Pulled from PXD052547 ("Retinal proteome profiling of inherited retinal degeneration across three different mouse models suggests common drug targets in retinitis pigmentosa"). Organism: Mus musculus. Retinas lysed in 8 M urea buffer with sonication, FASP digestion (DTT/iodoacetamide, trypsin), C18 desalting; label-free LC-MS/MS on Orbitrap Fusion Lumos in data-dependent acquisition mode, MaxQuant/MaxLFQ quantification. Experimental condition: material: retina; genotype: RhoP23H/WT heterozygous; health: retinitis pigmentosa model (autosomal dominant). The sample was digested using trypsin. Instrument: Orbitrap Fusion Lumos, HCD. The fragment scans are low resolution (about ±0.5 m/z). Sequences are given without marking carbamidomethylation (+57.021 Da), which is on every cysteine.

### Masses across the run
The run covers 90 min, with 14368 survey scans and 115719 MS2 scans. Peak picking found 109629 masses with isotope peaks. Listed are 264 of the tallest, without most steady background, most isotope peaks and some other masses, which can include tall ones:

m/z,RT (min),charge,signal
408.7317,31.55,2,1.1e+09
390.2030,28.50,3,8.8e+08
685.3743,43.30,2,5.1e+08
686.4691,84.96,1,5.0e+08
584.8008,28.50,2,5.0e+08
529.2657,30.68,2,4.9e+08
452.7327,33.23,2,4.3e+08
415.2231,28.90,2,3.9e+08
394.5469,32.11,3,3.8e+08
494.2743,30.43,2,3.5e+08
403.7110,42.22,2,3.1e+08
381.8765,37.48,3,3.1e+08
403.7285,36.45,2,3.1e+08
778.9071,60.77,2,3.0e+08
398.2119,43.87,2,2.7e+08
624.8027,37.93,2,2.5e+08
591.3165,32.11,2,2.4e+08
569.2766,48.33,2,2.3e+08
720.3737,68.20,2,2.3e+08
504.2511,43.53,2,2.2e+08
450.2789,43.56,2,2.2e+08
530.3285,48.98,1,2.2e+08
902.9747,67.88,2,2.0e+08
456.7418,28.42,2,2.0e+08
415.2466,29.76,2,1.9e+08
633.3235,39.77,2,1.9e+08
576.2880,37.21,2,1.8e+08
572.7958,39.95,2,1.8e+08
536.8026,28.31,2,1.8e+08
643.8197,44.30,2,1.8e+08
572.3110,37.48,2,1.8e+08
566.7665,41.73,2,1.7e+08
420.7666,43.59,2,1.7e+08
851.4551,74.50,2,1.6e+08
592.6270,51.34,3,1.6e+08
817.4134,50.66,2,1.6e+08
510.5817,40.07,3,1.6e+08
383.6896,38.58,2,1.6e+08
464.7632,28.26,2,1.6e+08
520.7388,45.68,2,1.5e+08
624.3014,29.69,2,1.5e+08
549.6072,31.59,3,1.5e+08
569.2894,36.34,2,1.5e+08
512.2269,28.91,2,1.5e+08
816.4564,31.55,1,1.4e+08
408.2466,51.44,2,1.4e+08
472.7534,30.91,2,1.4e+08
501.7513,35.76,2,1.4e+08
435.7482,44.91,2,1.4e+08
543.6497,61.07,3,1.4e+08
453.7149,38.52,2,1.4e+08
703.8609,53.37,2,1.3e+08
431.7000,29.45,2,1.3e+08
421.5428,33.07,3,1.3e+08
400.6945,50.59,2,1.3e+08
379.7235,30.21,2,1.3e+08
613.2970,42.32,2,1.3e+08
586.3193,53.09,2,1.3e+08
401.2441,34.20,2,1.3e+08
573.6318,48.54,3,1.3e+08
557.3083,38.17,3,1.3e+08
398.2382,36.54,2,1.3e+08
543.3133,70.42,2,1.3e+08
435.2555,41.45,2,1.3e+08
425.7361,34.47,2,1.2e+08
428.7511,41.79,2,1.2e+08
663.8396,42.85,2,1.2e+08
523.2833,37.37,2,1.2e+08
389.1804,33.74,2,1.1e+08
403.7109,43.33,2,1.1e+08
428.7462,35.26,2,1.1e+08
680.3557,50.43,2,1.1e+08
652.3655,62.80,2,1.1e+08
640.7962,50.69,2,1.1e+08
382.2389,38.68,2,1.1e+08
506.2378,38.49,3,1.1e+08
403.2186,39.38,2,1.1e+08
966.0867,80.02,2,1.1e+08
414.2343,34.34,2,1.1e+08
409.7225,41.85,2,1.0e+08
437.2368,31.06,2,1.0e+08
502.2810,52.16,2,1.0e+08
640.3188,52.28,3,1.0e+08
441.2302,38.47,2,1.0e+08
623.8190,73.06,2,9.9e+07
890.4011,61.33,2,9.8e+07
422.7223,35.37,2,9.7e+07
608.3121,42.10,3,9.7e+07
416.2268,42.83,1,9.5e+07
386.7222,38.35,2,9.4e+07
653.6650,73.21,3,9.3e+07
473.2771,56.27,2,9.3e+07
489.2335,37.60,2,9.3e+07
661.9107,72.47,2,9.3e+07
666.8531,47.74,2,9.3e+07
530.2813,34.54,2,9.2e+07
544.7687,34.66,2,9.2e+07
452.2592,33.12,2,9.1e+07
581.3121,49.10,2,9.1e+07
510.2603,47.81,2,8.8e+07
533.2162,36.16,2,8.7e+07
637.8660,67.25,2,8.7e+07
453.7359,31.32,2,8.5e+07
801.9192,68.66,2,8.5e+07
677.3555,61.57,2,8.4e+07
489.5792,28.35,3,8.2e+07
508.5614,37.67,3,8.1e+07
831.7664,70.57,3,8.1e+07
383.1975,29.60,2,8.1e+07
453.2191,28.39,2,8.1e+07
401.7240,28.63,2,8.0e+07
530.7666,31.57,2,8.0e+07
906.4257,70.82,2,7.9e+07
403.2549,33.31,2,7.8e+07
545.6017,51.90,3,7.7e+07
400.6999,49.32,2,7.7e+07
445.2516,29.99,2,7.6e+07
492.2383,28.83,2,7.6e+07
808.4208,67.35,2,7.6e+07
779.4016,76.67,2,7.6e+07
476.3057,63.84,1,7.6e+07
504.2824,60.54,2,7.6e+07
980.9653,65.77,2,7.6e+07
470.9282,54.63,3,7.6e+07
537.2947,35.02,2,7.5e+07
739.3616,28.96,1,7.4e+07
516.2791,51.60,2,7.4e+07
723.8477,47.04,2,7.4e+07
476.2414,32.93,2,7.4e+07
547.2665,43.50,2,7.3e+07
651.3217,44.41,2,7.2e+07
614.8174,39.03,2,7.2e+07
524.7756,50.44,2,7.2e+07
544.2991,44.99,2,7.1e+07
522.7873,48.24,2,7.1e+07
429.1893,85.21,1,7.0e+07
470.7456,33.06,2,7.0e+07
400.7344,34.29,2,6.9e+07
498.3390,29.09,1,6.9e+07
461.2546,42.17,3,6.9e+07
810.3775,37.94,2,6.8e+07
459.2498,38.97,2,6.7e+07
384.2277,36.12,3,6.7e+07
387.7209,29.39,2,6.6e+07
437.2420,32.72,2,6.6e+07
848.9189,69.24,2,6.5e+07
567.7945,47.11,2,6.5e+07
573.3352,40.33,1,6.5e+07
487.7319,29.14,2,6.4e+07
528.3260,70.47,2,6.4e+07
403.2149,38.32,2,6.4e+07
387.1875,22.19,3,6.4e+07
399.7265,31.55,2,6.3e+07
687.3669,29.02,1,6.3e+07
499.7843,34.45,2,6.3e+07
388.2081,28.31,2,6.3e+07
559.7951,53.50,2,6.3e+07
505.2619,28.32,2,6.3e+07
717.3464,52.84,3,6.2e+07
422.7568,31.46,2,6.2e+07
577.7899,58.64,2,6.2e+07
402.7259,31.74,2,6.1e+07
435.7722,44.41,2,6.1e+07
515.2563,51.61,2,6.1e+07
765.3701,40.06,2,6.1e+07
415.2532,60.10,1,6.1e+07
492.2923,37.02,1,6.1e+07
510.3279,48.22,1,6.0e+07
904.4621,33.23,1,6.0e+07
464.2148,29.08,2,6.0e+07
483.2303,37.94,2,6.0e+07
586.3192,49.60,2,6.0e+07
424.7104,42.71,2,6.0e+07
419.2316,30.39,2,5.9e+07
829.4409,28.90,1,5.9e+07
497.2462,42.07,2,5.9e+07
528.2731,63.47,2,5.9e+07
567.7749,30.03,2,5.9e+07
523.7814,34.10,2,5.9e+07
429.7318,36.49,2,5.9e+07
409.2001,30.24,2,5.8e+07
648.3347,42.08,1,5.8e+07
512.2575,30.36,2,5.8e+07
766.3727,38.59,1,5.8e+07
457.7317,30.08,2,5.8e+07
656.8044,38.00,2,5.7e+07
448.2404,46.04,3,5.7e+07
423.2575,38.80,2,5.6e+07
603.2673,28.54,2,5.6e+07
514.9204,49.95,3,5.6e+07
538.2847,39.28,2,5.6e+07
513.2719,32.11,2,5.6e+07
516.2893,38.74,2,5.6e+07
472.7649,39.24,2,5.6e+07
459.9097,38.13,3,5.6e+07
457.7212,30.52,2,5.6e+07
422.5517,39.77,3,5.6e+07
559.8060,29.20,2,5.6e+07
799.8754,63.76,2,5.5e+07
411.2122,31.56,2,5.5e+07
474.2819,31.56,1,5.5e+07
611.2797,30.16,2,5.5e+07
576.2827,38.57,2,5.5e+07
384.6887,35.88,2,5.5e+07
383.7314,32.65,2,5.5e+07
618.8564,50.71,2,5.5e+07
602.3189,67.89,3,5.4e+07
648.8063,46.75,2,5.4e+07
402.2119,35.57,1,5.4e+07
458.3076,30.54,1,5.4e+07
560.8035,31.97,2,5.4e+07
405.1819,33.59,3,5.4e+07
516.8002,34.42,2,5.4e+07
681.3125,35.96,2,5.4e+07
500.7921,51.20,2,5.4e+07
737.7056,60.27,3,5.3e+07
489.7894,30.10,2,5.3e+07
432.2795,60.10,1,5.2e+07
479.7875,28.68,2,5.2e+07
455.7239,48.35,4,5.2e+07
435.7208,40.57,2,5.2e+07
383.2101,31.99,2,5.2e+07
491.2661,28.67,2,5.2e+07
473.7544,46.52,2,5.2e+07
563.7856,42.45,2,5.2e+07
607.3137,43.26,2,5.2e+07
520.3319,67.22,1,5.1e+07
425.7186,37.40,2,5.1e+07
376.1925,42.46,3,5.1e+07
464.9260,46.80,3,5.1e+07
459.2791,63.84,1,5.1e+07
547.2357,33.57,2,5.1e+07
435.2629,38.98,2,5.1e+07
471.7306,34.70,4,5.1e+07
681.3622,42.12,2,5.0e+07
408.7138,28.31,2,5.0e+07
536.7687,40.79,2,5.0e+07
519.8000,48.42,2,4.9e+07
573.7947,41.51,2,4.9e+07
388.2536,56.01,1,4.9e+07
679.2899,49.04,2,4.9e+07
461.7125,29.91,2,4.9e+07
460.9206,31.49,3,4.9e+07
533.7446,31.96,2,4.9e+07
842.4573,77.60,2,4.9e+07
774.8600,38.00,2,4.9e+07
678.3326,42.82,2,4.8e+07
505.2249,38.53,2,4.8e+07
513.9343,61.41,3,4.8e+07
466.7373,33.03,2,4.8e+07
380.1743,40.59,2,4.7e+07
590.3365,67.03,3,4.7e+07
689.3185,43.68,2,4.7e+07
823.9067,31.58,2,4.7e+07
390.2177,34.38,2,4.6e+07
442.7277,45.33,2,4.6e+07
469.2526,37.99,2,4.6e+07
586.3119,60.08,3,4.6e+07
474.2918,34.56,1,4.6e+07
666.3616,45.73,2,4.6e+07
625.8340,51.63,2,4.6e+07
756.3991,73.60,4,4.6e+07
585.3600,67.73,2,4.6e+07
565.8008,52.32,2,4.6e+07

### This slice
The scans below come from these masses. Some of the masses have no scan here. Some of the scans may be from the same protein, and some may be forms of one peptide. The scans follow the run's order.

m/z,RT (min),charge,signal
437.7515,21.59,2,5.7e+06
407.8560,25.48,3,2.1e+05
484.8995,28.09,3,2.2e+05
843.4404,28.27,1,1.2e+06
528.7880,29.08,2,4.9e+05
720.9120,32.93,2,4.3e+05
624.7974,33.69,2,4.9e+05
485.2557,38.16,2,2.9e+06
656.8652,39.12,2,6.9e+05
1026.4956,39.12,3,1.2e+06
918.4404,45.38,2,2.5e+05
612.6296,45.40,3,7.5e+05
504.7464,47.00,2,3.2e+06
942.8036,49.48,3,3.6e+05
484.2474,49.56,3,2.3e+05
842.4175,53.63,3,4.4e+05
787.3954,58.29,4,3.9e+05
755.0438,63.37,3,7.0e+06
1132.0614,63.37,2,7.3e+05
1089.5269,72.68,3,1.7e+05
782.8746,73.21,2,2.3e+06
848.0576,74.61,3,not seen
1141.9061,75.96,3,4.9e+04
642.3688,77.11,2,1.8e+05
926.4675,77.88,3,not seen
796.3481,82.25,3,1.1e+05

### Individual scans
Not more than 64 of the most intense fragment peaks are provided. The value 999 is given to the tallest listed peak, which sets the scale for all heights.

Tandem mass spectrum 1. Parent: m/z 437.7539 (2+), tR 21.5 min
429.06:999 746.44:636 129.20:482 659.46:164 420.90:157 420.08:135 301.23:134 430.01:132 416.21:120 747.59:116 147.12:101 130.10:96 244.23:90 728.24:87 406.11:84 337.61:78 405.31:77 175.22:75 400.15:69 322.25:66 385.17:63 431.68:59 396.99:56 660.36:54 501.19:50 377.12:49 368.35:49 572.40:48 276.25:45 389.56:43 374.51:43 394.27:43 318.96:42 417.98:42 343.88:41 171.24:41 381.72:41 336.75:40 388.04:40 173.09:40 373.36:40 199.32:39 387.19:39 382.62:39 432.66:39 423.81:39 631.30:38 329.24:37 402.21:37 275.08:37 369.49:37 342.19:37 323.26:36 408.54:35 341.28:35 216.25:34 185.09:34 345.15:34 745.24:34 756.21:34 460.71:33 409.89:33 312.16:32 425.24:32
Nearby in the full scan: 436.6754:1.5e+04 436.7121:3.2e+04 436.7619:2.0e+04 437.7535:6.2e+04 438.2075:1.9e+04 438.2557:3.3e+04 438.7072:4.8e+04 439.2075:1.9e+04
Peak identities:
147.12  y1+ +K
244.23  y2+ +P
301.23  y3+ +G
572.40  y6+ +ATV
659.46  y7+ +S
746.44  y8+ +S
216.25  b2+ +KS
631.30  b7+
728.24  b8+ +P
129.20  y1-H2O+
429.06  precursor-H2O++
660.36  y7+ isotope
747.59  y8+ isotope
Leading candidate: KSSATVGPK - secure, 99%
Protein: Histone H2AX (H2ax, P27661)

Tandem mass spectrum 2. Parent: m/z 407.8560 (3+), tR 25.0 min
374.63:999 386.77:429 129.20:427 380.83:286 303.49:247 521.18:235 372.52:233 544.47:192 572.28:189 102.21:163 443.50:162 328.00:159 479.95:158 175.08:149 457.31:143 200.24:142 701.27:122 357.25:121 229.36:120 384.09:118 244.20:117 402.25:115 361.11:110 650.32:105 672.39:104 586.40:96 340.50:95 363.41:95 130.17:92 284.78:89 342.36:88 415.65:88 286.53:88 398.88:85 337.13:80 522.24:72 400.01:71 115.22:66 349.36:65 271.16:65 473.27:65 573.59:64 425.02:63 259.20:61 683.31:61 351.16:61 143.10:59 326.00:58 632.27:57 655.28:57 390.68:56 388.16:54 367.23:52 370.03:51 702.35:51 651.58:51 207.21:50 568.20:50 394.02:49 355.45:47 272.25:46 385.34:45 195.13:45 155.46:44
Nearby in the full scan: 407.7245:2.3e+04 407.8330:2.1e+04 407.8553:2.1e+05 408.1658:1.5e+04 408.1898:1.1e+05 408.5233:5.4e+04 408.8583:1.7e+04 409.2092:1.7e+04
Peak identities:
175.08  y1+ +R
374.63  y3+ +AQ
521.18  y4+ +M(ox)
650.32  y5+ +E
326.00  y5++
200.24  b2+ +AK
129.20  b3++ +G
572.28  b6+ +DAE
701.27  b7+ +E
357.25  y3-NH3+
342.36  b7-H2O++
402.25  precursor-H2O+++
522.24  y4+ isotope
702.35  b7+ isotope
Leading candidate: AKGDAEEM(ox)AQR - secure, 99%
Protein: Band 4.1-like protein 2 (Epb41l2, O70318)

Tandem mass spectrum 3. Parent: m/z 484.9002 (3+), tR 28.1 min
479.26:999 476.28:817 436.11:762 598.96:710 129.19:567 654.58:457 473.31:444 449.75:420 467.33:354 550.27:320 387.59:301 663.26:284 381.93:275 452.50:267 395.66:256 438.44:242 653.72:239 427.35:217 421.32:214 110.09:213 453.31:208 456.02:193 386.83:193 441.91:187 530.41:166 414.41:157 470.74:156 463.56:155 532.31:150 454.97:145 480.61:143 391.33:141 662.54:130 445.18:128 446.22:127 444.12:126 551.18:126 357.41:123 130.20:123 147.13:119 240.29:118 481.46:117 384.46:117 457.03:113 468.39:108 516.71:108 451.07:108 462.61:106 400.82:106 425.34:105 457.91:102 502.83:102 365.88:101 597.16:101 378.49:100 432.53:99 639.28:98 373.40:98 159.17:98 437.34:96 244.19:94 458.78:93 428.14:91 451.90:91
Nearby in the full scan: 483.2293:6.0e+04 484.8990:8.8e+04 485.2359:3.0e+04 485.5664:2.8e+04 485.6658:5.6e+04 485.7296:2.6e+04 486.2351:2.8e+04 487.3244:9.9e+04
Peak identities:
147.13  y1+ +K
421.32  y4+ +GCG
550.27  y5+ +E
400.82  y7++ +HI
530.41  y9++ +VC
598.96  y10++ +H
395.66  b6++
452.50  b7++ +I
476.28  b4-NH3+
129.19  y1-H2O+ or b2++
663.26  y6+ or y11++
479.26  precursor-H2O+++
110.09  immonium H
551.18  y5+ isotope
Leading candidate: KQHVCHIEGCGK - secure, 99%
Protein: Trans-acting transcription factor 4 (Sp4, A0A1Y7VJR5)

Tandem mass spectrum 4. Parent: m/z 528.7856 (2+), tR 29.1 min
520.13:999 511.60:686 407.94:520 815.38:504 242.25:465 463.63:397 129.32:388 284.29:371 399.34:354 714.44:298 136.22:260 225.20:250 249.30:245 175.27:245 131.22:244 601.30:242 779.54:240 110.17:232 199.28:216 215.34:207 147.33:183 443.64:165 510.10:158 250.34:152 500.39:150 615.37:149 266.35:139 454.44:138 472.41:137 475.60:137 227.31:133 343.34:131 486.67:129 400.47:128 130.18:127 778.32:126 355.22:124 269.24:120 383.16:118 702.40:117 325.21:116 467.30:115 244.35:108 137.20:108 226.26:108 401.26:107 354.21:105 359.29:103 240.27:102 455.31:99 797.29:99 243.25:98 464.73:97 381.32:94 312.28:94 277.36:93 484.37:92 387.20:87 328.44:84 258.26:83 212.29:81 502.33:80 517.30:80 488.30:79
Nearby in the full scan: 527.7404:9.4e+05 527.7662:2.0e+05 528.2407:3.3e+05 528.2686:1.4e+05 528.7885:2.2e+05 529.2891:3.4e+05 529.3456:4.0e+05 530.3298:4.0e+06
Peak identities:
147.33  y1+ +K
284.29  y2+ +H
399.34  y3+ +D
500.39  y4+ +T
601.30  y5+ +T
714.44  y6+ +L
815.38  y7+ +T
472.41  y8++ +Q
242.25  b2+ +IQ
343.34  b3+ +T
381.32  y3-H2O+
225.20  b2-NH3+
325.21  b3-H2O+
520.13  precursor-H2O++
110.17  immonium H
400.47  y3+ isotope
Leading candidate: IQTLTTDHK - secure, 99%
Protein: 1-phosphatidylinositol 4,5-bisphosphate phosphodiesterase (Plcb4, Q91UZ1)

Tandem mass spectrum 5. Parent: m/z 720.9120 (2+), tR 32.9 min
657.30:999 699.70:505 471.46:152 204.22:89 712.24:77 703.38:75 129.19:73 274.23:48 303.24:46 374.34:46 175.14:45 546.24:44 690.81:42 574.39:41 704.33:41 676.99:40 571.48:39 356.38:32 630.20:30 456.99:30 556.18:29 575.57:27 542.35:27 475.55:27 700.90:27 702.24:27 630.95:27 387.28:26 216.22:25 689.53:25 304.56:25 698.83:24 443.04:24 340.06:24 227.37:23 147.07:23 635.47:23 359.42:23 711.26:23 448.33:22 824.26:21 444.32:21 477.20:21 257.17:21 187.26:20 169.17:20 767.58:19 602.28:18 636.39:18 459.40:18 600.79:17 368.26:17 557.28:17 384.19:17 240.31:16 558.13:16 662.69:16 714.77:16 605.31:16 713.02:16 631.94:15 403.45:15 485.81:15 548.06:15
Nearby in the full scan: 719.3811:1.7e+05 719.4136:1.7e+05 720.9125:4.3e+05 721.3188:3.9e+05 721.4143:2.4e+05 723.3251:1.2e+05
Peak identities:
204.22  y2+ +GK
471.46  y5+ +PAV
542.35  y6+ +A
657.30  y14++
216.22  b2+ +KS
574.39  b6+
129.19  y1-H2O+
Leading candidate: KSSATVGPK(carb)APAVGK - favoured, 75%
Protein: Histone H2AX (H2ax, P27661), if the peptide is right

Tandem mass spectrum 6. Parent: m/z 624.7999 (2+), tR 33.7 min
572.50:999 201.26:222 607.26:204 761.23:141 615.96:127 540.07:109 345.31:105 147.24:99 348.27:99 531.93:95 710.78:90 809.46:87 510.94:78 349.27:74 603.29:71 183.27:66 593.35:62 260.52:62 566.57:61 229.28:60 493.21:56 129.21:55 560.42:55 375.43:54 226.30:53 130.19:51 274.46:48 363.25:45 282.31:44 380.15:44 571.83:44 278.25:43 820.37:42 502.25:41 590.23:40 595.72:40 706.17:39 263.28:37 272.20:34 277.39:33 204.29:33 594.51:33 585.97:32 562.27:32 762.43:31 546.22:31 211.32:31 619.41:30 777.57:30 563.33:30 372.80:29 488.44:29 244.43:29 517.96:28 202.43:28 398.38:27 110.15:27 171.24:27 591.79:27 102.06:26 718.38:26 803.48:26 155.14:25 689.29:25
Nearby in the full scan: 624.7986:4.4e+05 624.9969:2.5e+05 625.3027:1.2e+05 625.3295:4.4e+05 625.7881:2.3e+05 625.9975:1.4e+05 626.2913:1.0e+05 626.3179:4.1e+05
Peak identities:
147.24  y1+ +K
260.52  y2+ +I
375.43  y3+ +D
229.28  b2+ +EV
129.21  y1-H2O+
803.48  y6-NH3+
211.32  b2-H2O+
282.31  b3-H2O+
201.26  a2+
615.96  precursor-H2O++
Leading candidate: EVAENCK(carb)DIK - probable, 90%
Protein: Isocitrate dehydrogenase [NAD] subunit alpha, mitochondrial (Idh3a, Q9D6R2)

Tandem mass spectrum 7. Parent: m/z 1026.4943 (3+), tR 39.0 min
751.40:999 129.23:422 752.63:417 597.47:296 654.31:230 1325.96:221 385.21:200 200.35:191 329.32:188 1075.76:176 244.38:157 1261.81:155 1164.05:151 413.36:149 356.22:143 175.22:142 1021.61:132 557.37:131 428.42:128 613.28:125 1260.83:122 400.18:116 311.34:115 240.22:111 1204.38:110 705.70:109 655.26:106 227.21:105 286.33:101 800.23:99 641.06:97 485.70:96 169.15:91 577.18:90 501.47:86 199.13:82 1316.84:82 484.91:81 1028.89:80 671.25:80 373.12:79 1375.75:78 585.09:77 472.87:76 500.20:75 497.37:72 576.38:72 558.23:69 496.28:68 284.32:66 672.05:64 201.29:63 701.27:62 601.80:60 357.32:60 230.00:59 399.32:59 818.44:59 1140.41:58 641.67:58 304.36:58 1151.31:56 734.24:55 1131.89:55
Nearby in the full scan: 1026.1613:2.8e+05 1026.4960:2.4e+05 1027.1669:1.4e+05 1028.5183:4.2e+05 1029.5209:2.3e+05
Peak identities:
175.22  y1+ +R
304.36  y2+ +E
500.20  y4+ +PV
597.47  y5+ +P
751.40  y7+ +PG
576.38  y11++
641.06  y12++ +E
705.70  y13++ +E
818.44  y15++ +PE
1260.83  y23++
200.35  b2+ +AK
329.32  b3+ +E
428.42  b4+ +V
557.37  b5+ +E
671.25  b6+ +N
613.28  b11++
286.33  y2-H2O+
311.34  b3-H2O+
654.31  y6+ or b6-NH3+
Leading candidate: AKEVENEQTPVSEPEEEKGSQPGPPVER picked at isotope +1 - favoured, 75%
Protein: Band 4.1-like protein 2 (Epb41l2, O70318), if the peptide is right

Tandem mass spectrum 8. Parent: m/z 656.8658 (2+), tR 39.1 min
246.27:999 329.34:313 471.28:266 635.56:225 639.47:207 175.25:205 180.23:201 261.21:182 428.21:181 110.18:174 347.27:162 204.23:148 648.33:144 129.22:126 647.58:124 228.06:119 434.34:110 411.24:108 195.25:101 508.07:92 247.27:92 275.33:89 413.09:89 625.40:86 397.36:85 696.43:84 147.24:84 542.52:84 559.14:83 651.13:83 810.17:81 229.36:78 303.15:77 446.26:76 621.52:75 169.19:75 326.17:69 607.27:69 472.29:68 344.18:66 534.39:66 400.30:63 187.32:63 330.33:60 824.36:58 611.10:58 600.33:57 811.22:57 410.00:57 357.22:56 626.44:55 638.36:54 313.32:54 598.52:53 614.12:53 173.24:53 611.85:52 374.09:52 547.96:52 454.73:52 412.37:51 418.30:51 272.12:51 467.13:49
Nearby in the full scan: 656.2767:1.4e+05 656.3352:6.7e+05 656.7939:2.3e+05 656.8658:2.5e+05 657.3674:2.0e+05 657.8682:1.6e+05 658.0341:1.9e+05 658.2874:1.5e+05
Peak identities:
204.23  y2+ +GK
303.15  y3+ +V
471.28  y5+ +PA
542.52  y6+ +A
434.34  y9++ +GPK(carb)
175.25  b2+ +SS
246.27  b3+ +A
347.27  b4+ +T
446.26  b5+ +V
600.33  b7+ +GP
129.22  y1-H2O+
696.43  y7-NH3+
228.06  b3-H2O+
329.34  b4-H2O+
428.21  b5-H2O+
418.30  a5+
147.24  y1+ or a2+
472.29  y5+ isotope
Leading candidate: SSATVGPK(carb)APAVGK - probable, 90%
Protein: Histone H2AX (H2ax, P27661)

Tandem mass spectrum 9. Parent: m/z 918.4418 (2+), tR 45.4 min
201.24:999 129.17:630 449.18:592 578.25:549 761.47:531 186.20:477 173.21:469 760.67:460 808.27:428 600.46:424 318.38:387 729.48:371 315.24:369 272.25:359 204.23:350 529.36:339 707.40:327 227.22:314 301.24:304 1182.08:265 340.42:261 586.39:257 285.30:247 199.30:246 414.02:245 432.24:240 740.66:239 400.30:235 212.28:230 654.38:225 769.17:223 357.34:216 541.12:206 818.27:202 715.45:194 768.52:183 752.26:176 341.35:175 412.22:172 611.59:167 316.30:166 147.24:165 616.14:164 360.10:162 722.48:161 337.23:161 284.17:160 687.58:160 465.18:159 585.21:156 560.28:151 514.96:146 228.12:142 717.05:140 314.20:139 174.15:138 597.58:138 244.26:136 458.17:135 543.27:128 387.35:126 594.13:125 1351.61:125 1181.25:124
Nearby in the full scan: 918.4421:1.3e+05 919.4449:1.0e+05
Peak identities:
147.24  y1+ +K
204.23  y2+ +G
318.38  y3+ +N
449.18  y4+ +M
578.25  y5+ +E
707.40  y6+ +E
808.27  y7+ +T
1351.61  y12+
740.66  y13++ +K
769.17  y14++ +G
201.24  b2+ +AE
357.34  b4+ +VG
600.46  b6+ +KD
729.48  b7+ +E
514.96  b10++ +SVI
129.17  y1-H2O+
186.20  y2-H2O+
432.24  y4-NH3+
560.28  y5-H2O+
173.21  a2+
272.25  a3+
Leading candidate: AEVGKDESVITEEMNGK - secure, 99%
Protein: Band 4.1-like protein 2 (Epb41l2, O70318)

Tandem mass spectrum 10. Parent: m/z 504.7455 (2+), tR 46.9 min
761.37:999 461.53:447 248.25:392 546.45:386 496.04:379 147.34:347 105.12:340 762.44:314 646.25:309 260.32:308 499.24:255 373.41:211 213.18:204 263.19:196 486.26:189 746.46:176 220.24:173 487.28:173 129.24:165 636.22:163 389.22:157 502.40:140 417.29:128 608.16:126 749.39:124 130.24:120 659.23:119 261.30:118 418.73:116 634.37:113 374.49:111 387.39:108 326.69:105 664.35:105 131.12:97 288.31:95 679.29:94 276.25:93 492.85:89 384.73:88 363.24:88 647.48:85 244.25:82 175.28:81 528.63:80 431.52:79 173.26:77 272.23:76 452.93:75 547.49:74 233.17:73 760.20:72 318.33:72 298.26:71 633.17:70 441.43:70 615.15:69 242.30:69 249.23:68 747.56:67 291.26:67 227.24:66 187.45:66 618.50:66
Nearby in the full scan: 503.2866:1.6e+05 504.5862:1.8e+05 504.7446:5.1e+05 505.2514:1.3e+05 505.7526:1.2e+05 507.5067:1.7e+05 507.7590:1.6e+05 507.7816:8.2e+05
Peak identities:
147.34  y1+ +K
276.25  y2+ +E
363.24  y3+ +S
664.35  y6+ +SIT
288.31  b3+ +EGT
646.25  b7+
260.32  a3+
496.04  precursor-H2O++
Leading candidate: EGTGSITSEK - favoured, 70%
Protein: Breast cancer type 2 susceptibility protein homolog (Brca2, P97929), if the peptide is right

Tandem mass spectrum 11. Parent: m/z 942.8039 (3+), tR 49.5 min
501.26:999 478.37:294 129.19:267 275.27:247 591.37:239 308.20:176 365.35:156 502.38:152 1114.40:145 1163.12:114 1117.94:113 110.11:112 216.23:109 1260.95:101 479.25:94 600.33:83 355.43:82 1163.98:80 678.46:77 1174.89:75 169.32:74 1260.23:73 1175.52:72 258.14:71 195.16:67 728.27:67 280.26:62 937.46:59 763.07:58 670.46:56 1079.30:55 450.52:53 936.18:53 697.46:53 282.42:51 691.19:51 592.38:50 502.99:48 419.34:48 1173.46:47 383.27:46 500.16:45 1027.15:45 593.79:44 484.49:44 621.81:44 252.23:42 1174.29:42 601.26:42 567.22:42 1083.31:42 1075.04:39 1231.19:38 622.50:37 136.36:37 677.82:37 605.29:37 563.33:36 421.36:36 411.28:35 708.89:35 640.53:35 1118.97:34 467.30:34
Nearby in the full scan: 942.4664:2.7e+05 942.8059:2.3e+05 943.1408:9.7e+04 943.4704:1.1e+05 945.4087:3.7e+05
Peak identities:
275.27  y2+ +QK
501.26  y4+ +PE
600.33  y5+ +V
1173.46  y11+
1117.94  y21++
1231.19  y23++ +LL
308.20  b3+ +LGH
478.37  b5+ +GL
591.37  b6+ +L
678.46  b7+ +S
621.81  b12++
670.46  b13++ +P
1163.12  b23++
258.14  y2-NH3+
280.26  a3+
129.19  y1-H2O+ or y2-H2O++
110.11  immonium H
479.25  b5+ isotope
502.38  y4+ isotope
592.38  b6+ isotope
601.26  y5+ isotope
1174.29  y11+ isotope
Leading candidate: LGHGLLSGEYSKPALESGDGEQVPEQK picked at isotope +1 - probable, 90%
Protein: Ubiquitin carboxyl-terminal hydrolase 5 (Usp5, P56399)

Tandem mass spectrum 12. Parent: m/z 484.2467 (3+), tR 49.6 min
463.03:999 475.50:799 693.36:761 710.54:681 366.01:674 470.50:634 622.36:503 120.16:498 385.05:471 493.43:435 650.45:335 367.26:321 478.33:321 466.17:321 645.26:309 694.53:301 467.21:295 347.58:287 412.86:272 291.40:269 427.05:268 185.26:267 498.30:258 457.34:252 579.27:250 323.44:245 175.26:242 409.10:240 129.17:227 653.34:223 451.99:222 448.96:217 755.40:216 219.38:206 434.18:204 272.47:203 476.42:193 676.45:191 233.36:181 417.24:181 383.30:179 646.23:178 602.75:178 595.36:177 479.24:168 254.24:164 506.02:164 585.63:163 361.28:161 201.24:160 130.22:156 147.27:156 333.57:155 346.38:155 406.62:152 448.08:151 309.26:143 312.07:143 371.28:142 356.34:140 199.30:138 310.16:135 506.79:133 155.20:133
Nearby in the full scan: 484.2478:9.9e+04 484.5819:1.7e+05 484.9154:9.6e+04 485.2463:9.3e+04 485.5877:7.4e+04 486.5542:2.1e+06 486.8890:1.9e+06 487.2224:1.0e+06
Peak identities:
175.26  y1+ +R
346.38  y2+ +K(carb)
493.43  y3+ +F
622.36  y4+ +E
693.36  y5+ +A
602.75  y9++
361.28  b3+ +M(ox)VN
498.30  b4+ +H
645.26  b5+ +F
323.44  b5++
478.33  precursor-H2O+++
120.16  immonium F
694.53  y5+ isotope
Leading candidate: M(ox)VNHFIAEFK(carb)R - probable, 90%
Protein: Heat shock cognate 71 kDa protein (Hspa8, P63017)

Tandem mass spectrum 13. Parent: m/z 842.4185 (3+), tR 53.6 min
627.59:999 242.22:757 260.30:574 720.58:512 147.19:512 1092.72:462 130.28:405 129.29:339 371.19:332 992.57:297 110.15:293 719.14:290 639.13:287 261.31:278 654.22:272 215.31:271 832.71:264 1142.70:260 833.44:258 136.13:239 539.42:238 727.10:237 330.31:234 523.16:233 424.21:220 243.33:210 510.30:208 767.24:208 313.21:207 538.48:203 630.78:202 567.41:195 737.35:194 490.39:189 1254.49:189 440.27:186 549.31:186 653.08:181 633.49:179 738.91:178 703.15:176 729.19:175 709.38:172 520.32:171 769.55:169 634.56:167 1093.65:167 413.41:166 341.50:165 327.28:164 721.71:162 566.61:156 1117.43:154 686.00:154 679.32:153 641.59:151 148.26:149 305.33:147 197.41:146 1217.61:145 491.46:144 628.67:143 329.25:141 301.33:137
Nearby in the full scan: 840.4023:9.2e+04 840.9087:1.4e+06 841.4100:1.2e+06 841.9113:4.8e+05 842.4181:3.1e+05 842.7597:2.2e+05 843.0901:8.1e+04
Peak identities:
147.19  y1+ +K
305.33  y3+ +AS
539.42  y5+ +FS
1217.61  y12+
833.44  y15++ +CCK
992.57  y19++
1092.72  y21++ +TV
242.22  b3+ +GAI
703.15  b14++
129.29  b2+ or y1-H2O+
341.50  y7++ or b4+
Leading candidate: GAIVTVSSGSCCKPTPQLAAFSASK picked at isotope +1 - probable, 85%
Protein: Inactive hydroxysteroid dehydrogenase-like protein 1 (Hsdl1, Q8BTX9)

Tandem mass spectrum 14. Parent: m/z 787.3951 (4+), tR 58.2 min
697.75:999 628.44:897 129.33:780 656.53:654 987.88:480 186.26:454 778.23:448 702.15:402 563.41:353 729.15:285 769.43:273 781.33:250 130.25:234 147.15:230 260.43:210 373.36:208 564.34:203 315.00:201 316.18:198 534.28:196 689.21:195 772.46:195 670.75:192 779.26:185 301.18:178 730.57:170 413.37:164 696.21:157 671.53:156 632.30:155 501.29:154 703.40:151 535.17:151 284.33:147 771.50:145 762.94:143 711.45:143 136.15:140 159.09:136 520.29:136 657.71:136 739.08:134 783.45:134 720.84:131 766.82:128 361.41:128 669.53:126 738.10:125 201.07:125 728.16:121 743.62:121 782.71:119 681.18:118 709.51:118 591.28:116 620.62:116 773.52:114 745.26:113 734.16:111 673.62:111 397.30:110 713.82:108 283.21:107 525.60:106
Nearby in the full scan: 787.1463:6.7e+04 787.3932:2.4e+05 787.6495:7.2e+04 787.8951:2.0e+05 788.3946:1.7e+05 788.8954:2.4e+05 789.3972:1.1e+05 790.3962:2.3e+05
Peak identities:
147.15  y1+ +K
373.36  y3+ +LI
656.53  y6+ +PSV
771.50  y7+ +D
563.41  y10++ +PEK
620.62  y11++ +N
697.75  y13++ +GP
987.88  y28+++
186.26  b2+ +GK
301.18  b3+ +D
501.29  b5+ +EA
632.30  b6+ +M
703.40  b7+ +A
534.28  b11++
762.94  b15++
283.21  b3-H2O+
159.09  immonium W
657.71  y6+ isotope
Leading candidate: GKDEAMAIGGHWSPSLDGPNPEKDPSVLIK picked at isotope +1 - uncertain, 45% / GKDEAMAIGGHWSPSLDGPN(deam)PEKDPSVLIK - uncertain, 40%
Protein: Cell division cycle and apoptosis regulator protein 1 (Ccar1, Q8CH18)

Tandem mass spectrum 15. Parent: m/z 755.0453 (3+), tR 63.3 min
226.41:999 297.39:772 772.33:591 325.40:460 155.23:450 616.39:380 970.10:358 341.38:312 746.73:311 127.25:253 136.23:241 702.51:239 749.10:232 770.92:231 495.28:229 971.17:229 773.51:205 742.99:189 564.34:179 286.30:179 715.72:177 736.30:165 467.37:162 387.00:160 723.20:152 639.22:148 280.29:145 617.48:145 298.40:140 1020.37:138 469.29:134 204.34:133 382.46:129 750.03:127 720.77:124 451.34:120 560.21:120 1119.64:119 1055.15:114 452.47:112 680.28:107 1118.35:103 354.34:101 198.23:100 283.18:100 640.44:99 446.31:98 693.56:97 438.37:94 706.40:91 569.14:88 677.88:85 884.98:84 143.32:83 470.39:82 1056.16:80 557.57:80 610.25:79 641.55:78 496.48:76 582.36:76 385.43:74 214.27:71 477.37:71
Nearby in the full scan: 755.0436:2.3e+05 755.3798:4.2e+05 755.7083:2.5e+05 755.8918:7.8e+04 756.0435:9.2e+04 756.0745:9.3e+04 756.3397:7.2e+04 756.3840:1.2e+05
Peak identities:
204.34  y2+ +GK
341.38  y3+ +H
469.29  y4+ +Q
616.39  y5+ +F
715.72  y6+ +V
772.33  y7+ +G
387.00  y7++
560.21  y10++ +SCV
770.92  y14++
884.98  y16++ +DL
970.10  y18++ +GI
680.28  y19+++ +V
1055.15  y20++ +A
736.30  y21+++ +P
155.23  b2+ +GP
226.41  b3+ +A
325.40  b4+ +V
382.46  b5+ +G
495.28  b6+ +I
610.25  b7+ +D
746.73  b15++
451.34  y4-H2O+
477.37  b6-H2O+
127.25  a2+
198.23  a3+
354.34  a5+
582.36  a7+
136.23  immonium Y
617.48  y5+ isotope
773.51  y7+ isotope
Leading candidate: GPAVGIDLGTTYSCVGVFQHGK - secure, 99%
Protein: Heat shock cognate 71 kDa protein (Hspa8, P63017)

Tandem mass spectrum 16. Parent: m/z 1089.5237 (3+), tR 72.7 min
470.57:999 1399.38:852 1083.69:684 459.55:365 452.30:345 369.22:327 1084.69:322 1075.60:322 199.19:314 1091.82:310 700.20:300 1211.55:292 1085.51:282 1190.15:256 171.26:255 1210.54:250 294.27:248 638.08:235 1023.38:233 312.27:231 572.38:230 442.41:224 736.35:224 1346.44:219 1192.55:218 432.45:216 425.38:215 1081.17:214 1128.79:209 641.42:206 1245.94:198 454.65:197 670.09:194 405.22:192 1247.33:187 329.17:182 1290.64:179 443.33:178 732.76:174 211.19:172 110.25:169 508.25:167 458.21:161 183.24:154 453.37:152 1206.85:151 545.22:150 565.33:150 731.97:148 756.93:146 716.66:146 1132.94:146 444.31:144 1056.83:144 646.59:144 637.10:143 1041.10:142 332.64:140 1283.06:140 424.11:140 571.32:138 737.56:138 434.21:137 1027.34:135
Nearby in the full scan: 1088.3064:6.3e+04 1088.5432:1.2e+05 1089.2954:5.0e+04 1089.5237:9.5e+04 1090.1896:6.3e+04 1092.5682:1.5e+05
Peak identities: none
Leading candidate: unassigned

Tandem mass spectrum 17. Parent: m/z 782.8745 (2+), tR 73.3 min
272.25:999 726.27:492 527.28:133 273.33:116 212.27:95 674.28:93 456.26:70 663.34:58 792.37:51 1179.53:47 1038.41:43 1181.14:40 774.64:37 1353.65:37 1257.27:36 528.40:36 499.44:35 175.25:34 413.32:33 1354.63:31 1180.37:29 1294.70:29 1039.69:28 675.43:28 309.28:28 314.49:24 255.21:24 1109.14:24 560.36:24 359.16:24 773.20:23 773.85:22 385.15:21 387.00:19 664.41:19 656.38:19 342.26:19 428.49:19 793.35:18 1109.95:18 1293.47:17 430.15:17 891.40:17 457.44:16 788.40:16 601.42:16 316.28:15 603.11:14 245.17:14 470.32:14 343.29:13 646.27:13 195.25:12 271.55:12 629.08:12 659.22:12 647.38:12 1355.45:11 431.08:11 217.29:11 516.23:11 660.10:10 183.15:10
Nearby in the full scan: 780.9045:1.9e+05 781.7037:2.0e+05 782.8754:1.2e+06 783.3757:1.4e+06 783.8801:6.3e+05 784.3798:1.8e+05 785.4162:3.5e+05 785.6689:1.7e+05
Peak identities:
175.25  y1+ +R
272.25  y2+ +P
663.34  y5+ +FED
792.37  y6+ +E
1038.41  y8+ +FV
1353.65  y11+ +PFA
726.27  y12++ +P
212.27  b3+ +GGP
309.28  b4+ +P
456.26  b5+ +F
527.28  b6+ +A
674.28  b7+ +F
255.21  y2-NH3+
773.85  precursor-H2O++
457.44  b5+ isotope
528.40  b6+ isotope
664.41  y5+ isotope
675.43  b7+ isotope
793.35  y6+ isotope
1354.63  y11+ isotope
Leading candidate: GGPPFAFVEFEDPR - secure, 99%
Protein: Serine/arginine-rich splicing factor 1 (Srsf1, Q6PDM2)

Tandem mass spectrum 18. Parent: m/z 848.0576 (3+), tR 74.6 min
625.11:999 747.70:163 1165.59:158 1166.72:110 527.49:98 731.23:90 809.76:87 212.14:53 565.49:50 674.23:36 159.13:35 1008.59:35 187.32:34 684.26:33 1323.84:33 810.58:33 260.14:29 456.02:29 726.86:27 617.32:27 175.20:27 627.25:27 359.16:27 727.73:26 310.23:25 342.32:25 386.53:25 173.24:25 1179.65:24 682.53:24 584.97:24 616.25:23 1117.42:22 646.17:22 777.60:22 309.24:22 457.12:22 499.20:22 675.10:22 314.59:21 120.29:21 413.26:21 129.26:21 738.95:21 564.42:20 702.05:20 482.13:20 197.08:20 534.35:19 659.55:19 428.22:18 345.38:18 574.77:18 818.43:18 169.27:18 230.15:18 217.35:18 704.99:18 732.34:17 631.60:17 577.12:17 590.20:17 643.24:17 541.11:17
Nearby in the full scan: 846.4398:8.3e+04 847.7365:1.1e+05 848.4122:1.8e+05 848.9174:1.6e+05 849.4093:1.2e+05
Peak identities:
175.20  y1+ +R
565.49  y5+
625.11  y11++
682.53  y12++ +D
1117.42  y19++
1165.59  y20++ +P
212.14  b3+ +GGP
309.24  b4+ +P
527.49  b6+ +FA
809.76  y21+++ or y7+
120.29  immonium F
Leading candidate: GGPPFAFVEFEDPRDAEDAVYGR picked at isotope +1 - uncertain, 60%
Protein: Serine/arginine-rich splicing factor 1 (Srsf1, Q6PDM2), if the peptide is right

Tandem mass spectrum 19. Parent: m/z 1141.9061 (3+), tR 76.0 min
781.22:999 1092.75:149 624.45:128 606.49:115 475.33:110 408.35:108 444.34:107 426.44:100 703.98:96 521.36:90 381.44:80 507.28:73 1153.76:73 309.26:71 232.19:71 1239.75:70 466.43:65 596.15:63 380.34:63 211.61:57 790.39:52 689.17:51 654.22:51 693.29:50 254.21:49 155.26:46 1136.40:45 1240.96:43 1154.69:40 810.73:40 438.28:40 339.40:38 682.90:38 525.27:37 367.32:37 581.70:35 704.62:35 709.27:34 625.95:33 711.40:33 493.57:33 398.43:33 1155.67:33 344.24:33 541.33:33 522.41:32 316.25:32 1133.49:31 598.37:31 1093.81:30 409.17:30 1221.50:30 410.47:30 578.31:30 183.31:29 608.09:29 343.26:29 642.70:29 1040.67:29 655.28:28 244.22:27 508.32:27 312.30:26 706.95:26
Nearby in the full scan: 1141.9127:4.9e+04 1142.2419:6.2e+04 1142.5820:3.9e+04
Peak identities:
232.19  y2+ +GR
475.33  y4+ +QD
790.39  y7+ +TTI
1040.67  y9+ +SY
1153.76  y10+ +I
703.98  y13++ +PGV
781.22  y15++ +PG
1092.75  y22++
316.25  b3+ +SLD
444.34  b5+ +GA
541.33  b6+ +P
711.40  b8+ +IG
1239.75  b13+
426.44  b5-H2O+
1154.69  y10+ isotope
Leading candidate: SLDGAPIGVVDQSPPGEGSVPGPGVISYTTIQDGR picked at isotope +1 - probable, 90%
Protein: Band 4.1-like protein 2 (Epb41l2, O70318)

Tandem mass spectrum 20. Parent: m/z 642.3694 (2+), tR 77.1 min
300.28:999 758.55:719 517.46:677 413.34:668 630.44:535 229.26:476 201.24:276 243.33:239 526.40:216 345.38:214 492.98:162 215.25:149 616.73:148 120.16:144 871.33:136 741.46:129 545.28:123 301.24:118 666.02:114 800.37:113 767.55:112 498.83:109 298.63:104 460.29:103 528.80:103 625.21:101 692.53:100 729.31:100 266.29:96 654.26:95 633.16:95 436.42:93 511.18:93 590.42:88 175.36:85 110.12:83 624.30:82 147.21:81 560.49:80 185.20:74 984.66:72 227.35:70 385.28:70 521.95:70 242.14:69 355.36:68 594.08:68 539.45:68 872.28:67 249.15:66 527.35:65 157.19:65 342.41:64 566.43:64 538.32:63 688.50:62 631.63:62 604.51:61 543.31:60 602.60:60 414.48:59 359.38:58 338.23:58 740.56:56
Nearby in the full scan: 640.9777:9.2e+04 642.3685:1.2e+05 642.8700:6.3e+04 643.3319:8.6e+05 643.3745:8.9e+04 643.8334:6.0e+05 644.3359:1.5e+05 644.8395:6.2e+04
Peak identities:
175.36  y1+ +R
345.38  y3+ +GI
460.29  y4+ +N(deam)
517.46  y5+ +G
630.44  y6+ +L
758.55  y7+ +Q
436.42  y8++ +L
984.66  y9+ +I
492.98  y9++
229.26  b2+ +DL
300.28  b3+ +A
413.34  b4+ +I
526.40  b5+ +L
767.55  b7+ +QL
157.19  y1-H2O+
740.56  y7-H2O+
741.46  y7-NH3+
201.24  a2+
385.28  a4+
414.48  b4+ isotope
527.35  b5+ isotope
631.63  y6+ isotope
Leading candidate: DLAILQLGN(deam)GIR - secure, 98%
Protein: Guanylate cyclase soluble subunit alpha-1 (Gucy1a1, Q9ERL9)

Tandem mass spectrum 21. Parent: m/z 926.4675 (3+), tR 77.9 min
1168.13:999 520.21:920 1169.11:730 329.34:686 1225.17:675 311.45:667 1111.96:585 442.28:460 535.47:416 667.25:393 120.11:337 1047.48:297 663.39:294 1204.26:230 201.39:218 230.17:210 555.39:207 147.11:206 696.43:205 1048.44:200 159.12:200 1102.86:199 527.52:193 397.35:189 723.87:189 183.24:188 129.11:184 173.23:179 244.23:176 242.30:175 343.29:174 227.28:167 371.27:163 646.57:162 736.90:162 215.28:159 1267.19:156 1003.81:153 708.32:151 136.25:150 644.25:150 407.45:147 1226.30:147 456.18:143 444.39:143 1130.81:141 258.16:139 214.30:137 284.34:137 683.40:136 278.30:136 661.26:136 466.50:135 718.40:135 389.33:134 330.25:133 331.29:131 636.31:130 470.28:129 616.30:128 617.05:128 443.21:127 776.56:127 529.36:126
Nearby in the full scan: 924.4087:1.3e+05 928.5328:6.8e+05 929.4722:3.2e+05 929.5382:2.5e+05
Peak identities:
147.11  y1+ +K
278.30  y2+ +M
535.47  y4+ +EQ
663.39  y5+ +Q
776.56  y6+ +I
646.57  y10++
1047.48  y17++
1111.96  y18++ +Q(deam)
1225.17  y20++ +IL
201.39  b2+ +VT
329.34  b3+ +Q
442.28  b4+ +I
555.39  b5+ +L
129.11  y1-H2O+
183.24  b2-H2O+
173.23  a2+
120.11  immonium F
443.21  b4+ isotope
Leading candidate: VTQILQ(deam)SPAFREDLECLIQEQMK - uncertain, 60% / VTQILQSPAFREDLECLIQEQMK picked at isotope +1 - outside chance, 35%
Protein: Gamma-adducin (Add3, Q9QYB5)

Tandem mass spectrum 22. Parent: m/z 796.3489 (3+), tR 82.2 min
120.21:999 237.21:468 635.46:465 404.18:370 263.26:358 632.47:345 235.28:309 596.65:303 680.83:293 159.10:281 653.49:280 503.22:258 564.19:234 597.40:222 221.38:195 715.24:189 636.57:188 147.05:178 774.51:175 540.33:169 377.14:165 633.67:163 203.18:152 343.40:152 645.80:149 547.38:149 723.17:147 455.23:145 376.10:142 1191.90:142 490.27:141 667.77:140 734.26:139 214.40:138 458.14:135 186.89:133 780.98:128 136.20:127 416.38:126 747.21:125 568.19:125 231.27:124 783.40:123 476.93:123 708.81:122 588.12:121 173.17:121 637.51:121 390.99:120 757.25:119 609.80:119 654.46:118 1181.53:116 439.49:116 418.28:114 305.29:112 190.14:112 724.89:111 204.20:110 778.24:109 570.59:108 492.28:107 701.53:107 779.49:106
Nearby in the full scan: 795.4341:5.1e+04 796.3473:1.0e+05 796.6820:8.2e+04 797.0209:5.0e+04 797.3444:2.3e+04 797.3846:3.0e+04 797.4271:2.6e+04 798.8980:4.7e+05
Peak identities:
237.21  y2+ +FA
783.40  y7+
263.26  b2+ +VY
490.27  b4+ +IN
653.49  b5+ +Y
632.47  b10++
667.77  b11++ +A
724.89  b12++ +N
774.51  b13++ +V
635.46  b5-H2O+
235.28  a2+
120.21  immonium F
136.20  immonium Y
159.10  immonium W
636.57  b5-H2O+ isotope
654.46  b5+ isotope
Leading candidate: VYINYYDM(ox)NAANVGWN(deam)GSTFA - favoured, 80%
Protein: Macrophage migration inhibitory factor (Mif, P34884), if the peptide is right

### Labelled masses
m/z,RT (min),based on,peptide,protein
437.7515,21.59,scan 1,KSSATVGPK,H2ax
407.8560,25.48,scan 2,AKGDAEEM(ox)AQR,Epb41l2
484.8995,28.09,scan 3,KQHVCHIEGCGK,Sp4
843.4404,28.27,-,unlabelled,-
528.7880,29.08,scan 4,IQTLTTDHK,Plcb4
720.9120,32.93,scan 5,KSSATVGPK(carb)APAVGK (uncertain),"H2ax, if the peptide is right"
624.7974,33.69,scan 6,EVAENCK(carb)DIK,Idh3a
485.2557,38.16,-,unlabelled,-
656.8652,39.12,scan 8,SSATVGPK(carb)APAVGK,H2ax
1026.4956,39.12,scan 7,AKEVENEQTPVSEPEEEKGSQPGPPVER picked at isotope +1 (uncertain),"Epb41l2, if the peptide is right"
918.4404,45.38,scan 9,AEVGKDESVITEEMNGK,Epb41l2
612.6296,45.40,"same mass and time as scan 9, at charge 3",AEVGKDESVITEEMNGK,Epb41l2
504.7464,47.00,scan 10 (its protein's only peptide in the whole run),EGTGSITSEK (uncertain),"Brca2, if the peptide is right (rests on one peptide)"
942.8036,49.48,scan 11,LGHGLLSGEYSKPALESGDGEQVPEQK picked at isotope +1,Usp5
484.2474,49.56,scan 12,M(ox)VNHFIAEFK(carb)R,Hspa8
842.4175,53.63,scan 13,GAIVTVSSGSCCKPTPQLAAFSASK picked at isotope +1,Hsdl1
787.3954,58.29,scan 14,GKDEAMAIGGHWSPSLDGPNPEKDPSVLIK picked at isotope +1 (uncertain),Ccar1
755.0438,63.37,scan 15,GPAVGIDLGTTYSCVGVFQHGK,Hspa8
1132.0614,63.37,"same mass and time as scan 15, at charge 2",GPAVGIDLGTTYSCVGVFQHGK,Hspa8
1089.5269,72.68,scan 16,unlabelled,-
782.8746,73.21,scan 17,GGPPFAFVEFEDPR,Srsf1
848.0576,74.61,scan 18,GGPPFAFVEFEDPRDAEDAVYGR picked at isotope +1 (uncertain),"Srsf1, if the peptide is right"
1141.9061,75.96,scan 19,SLDGAPIGVVDQSPPGEGSVPGPGVISYTTIQDGR picked at isotope +1,Epb41l2
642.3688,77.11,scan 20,DLAILQLGN(deam)GIR,Gucy1a1
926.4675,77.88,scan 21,VTQILQ(deam)SPAFREDLECLIQEQMK (modification uncertain),Add3
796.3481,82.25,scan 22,VYINYYDM(ox)NAANVGWN(deam)GSTFA (uncertain),"Mif, if the peptide is right"

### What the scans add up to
- Scans 1 and 8: 2 peptides of Histone H2AX (H2ax, P27661). These scans cover residues 120-134 of its 143 residues. Scan 5 may belong here too.
- Scans 2, 9 and 19: 3 peptides of Band 4.1-like protein 2 (Epb41l2, O70318). These scans cover residues 124-134, 543-577 and 679-695 of its 988 residues. Scan 7 may belong here too.
- Scans 12 and 15: 2 peptides of Heat shock cognate 71 kDa protein (Hspa8, P63017). These scans cover residues 4-25 and 237-247 of its 646 residues.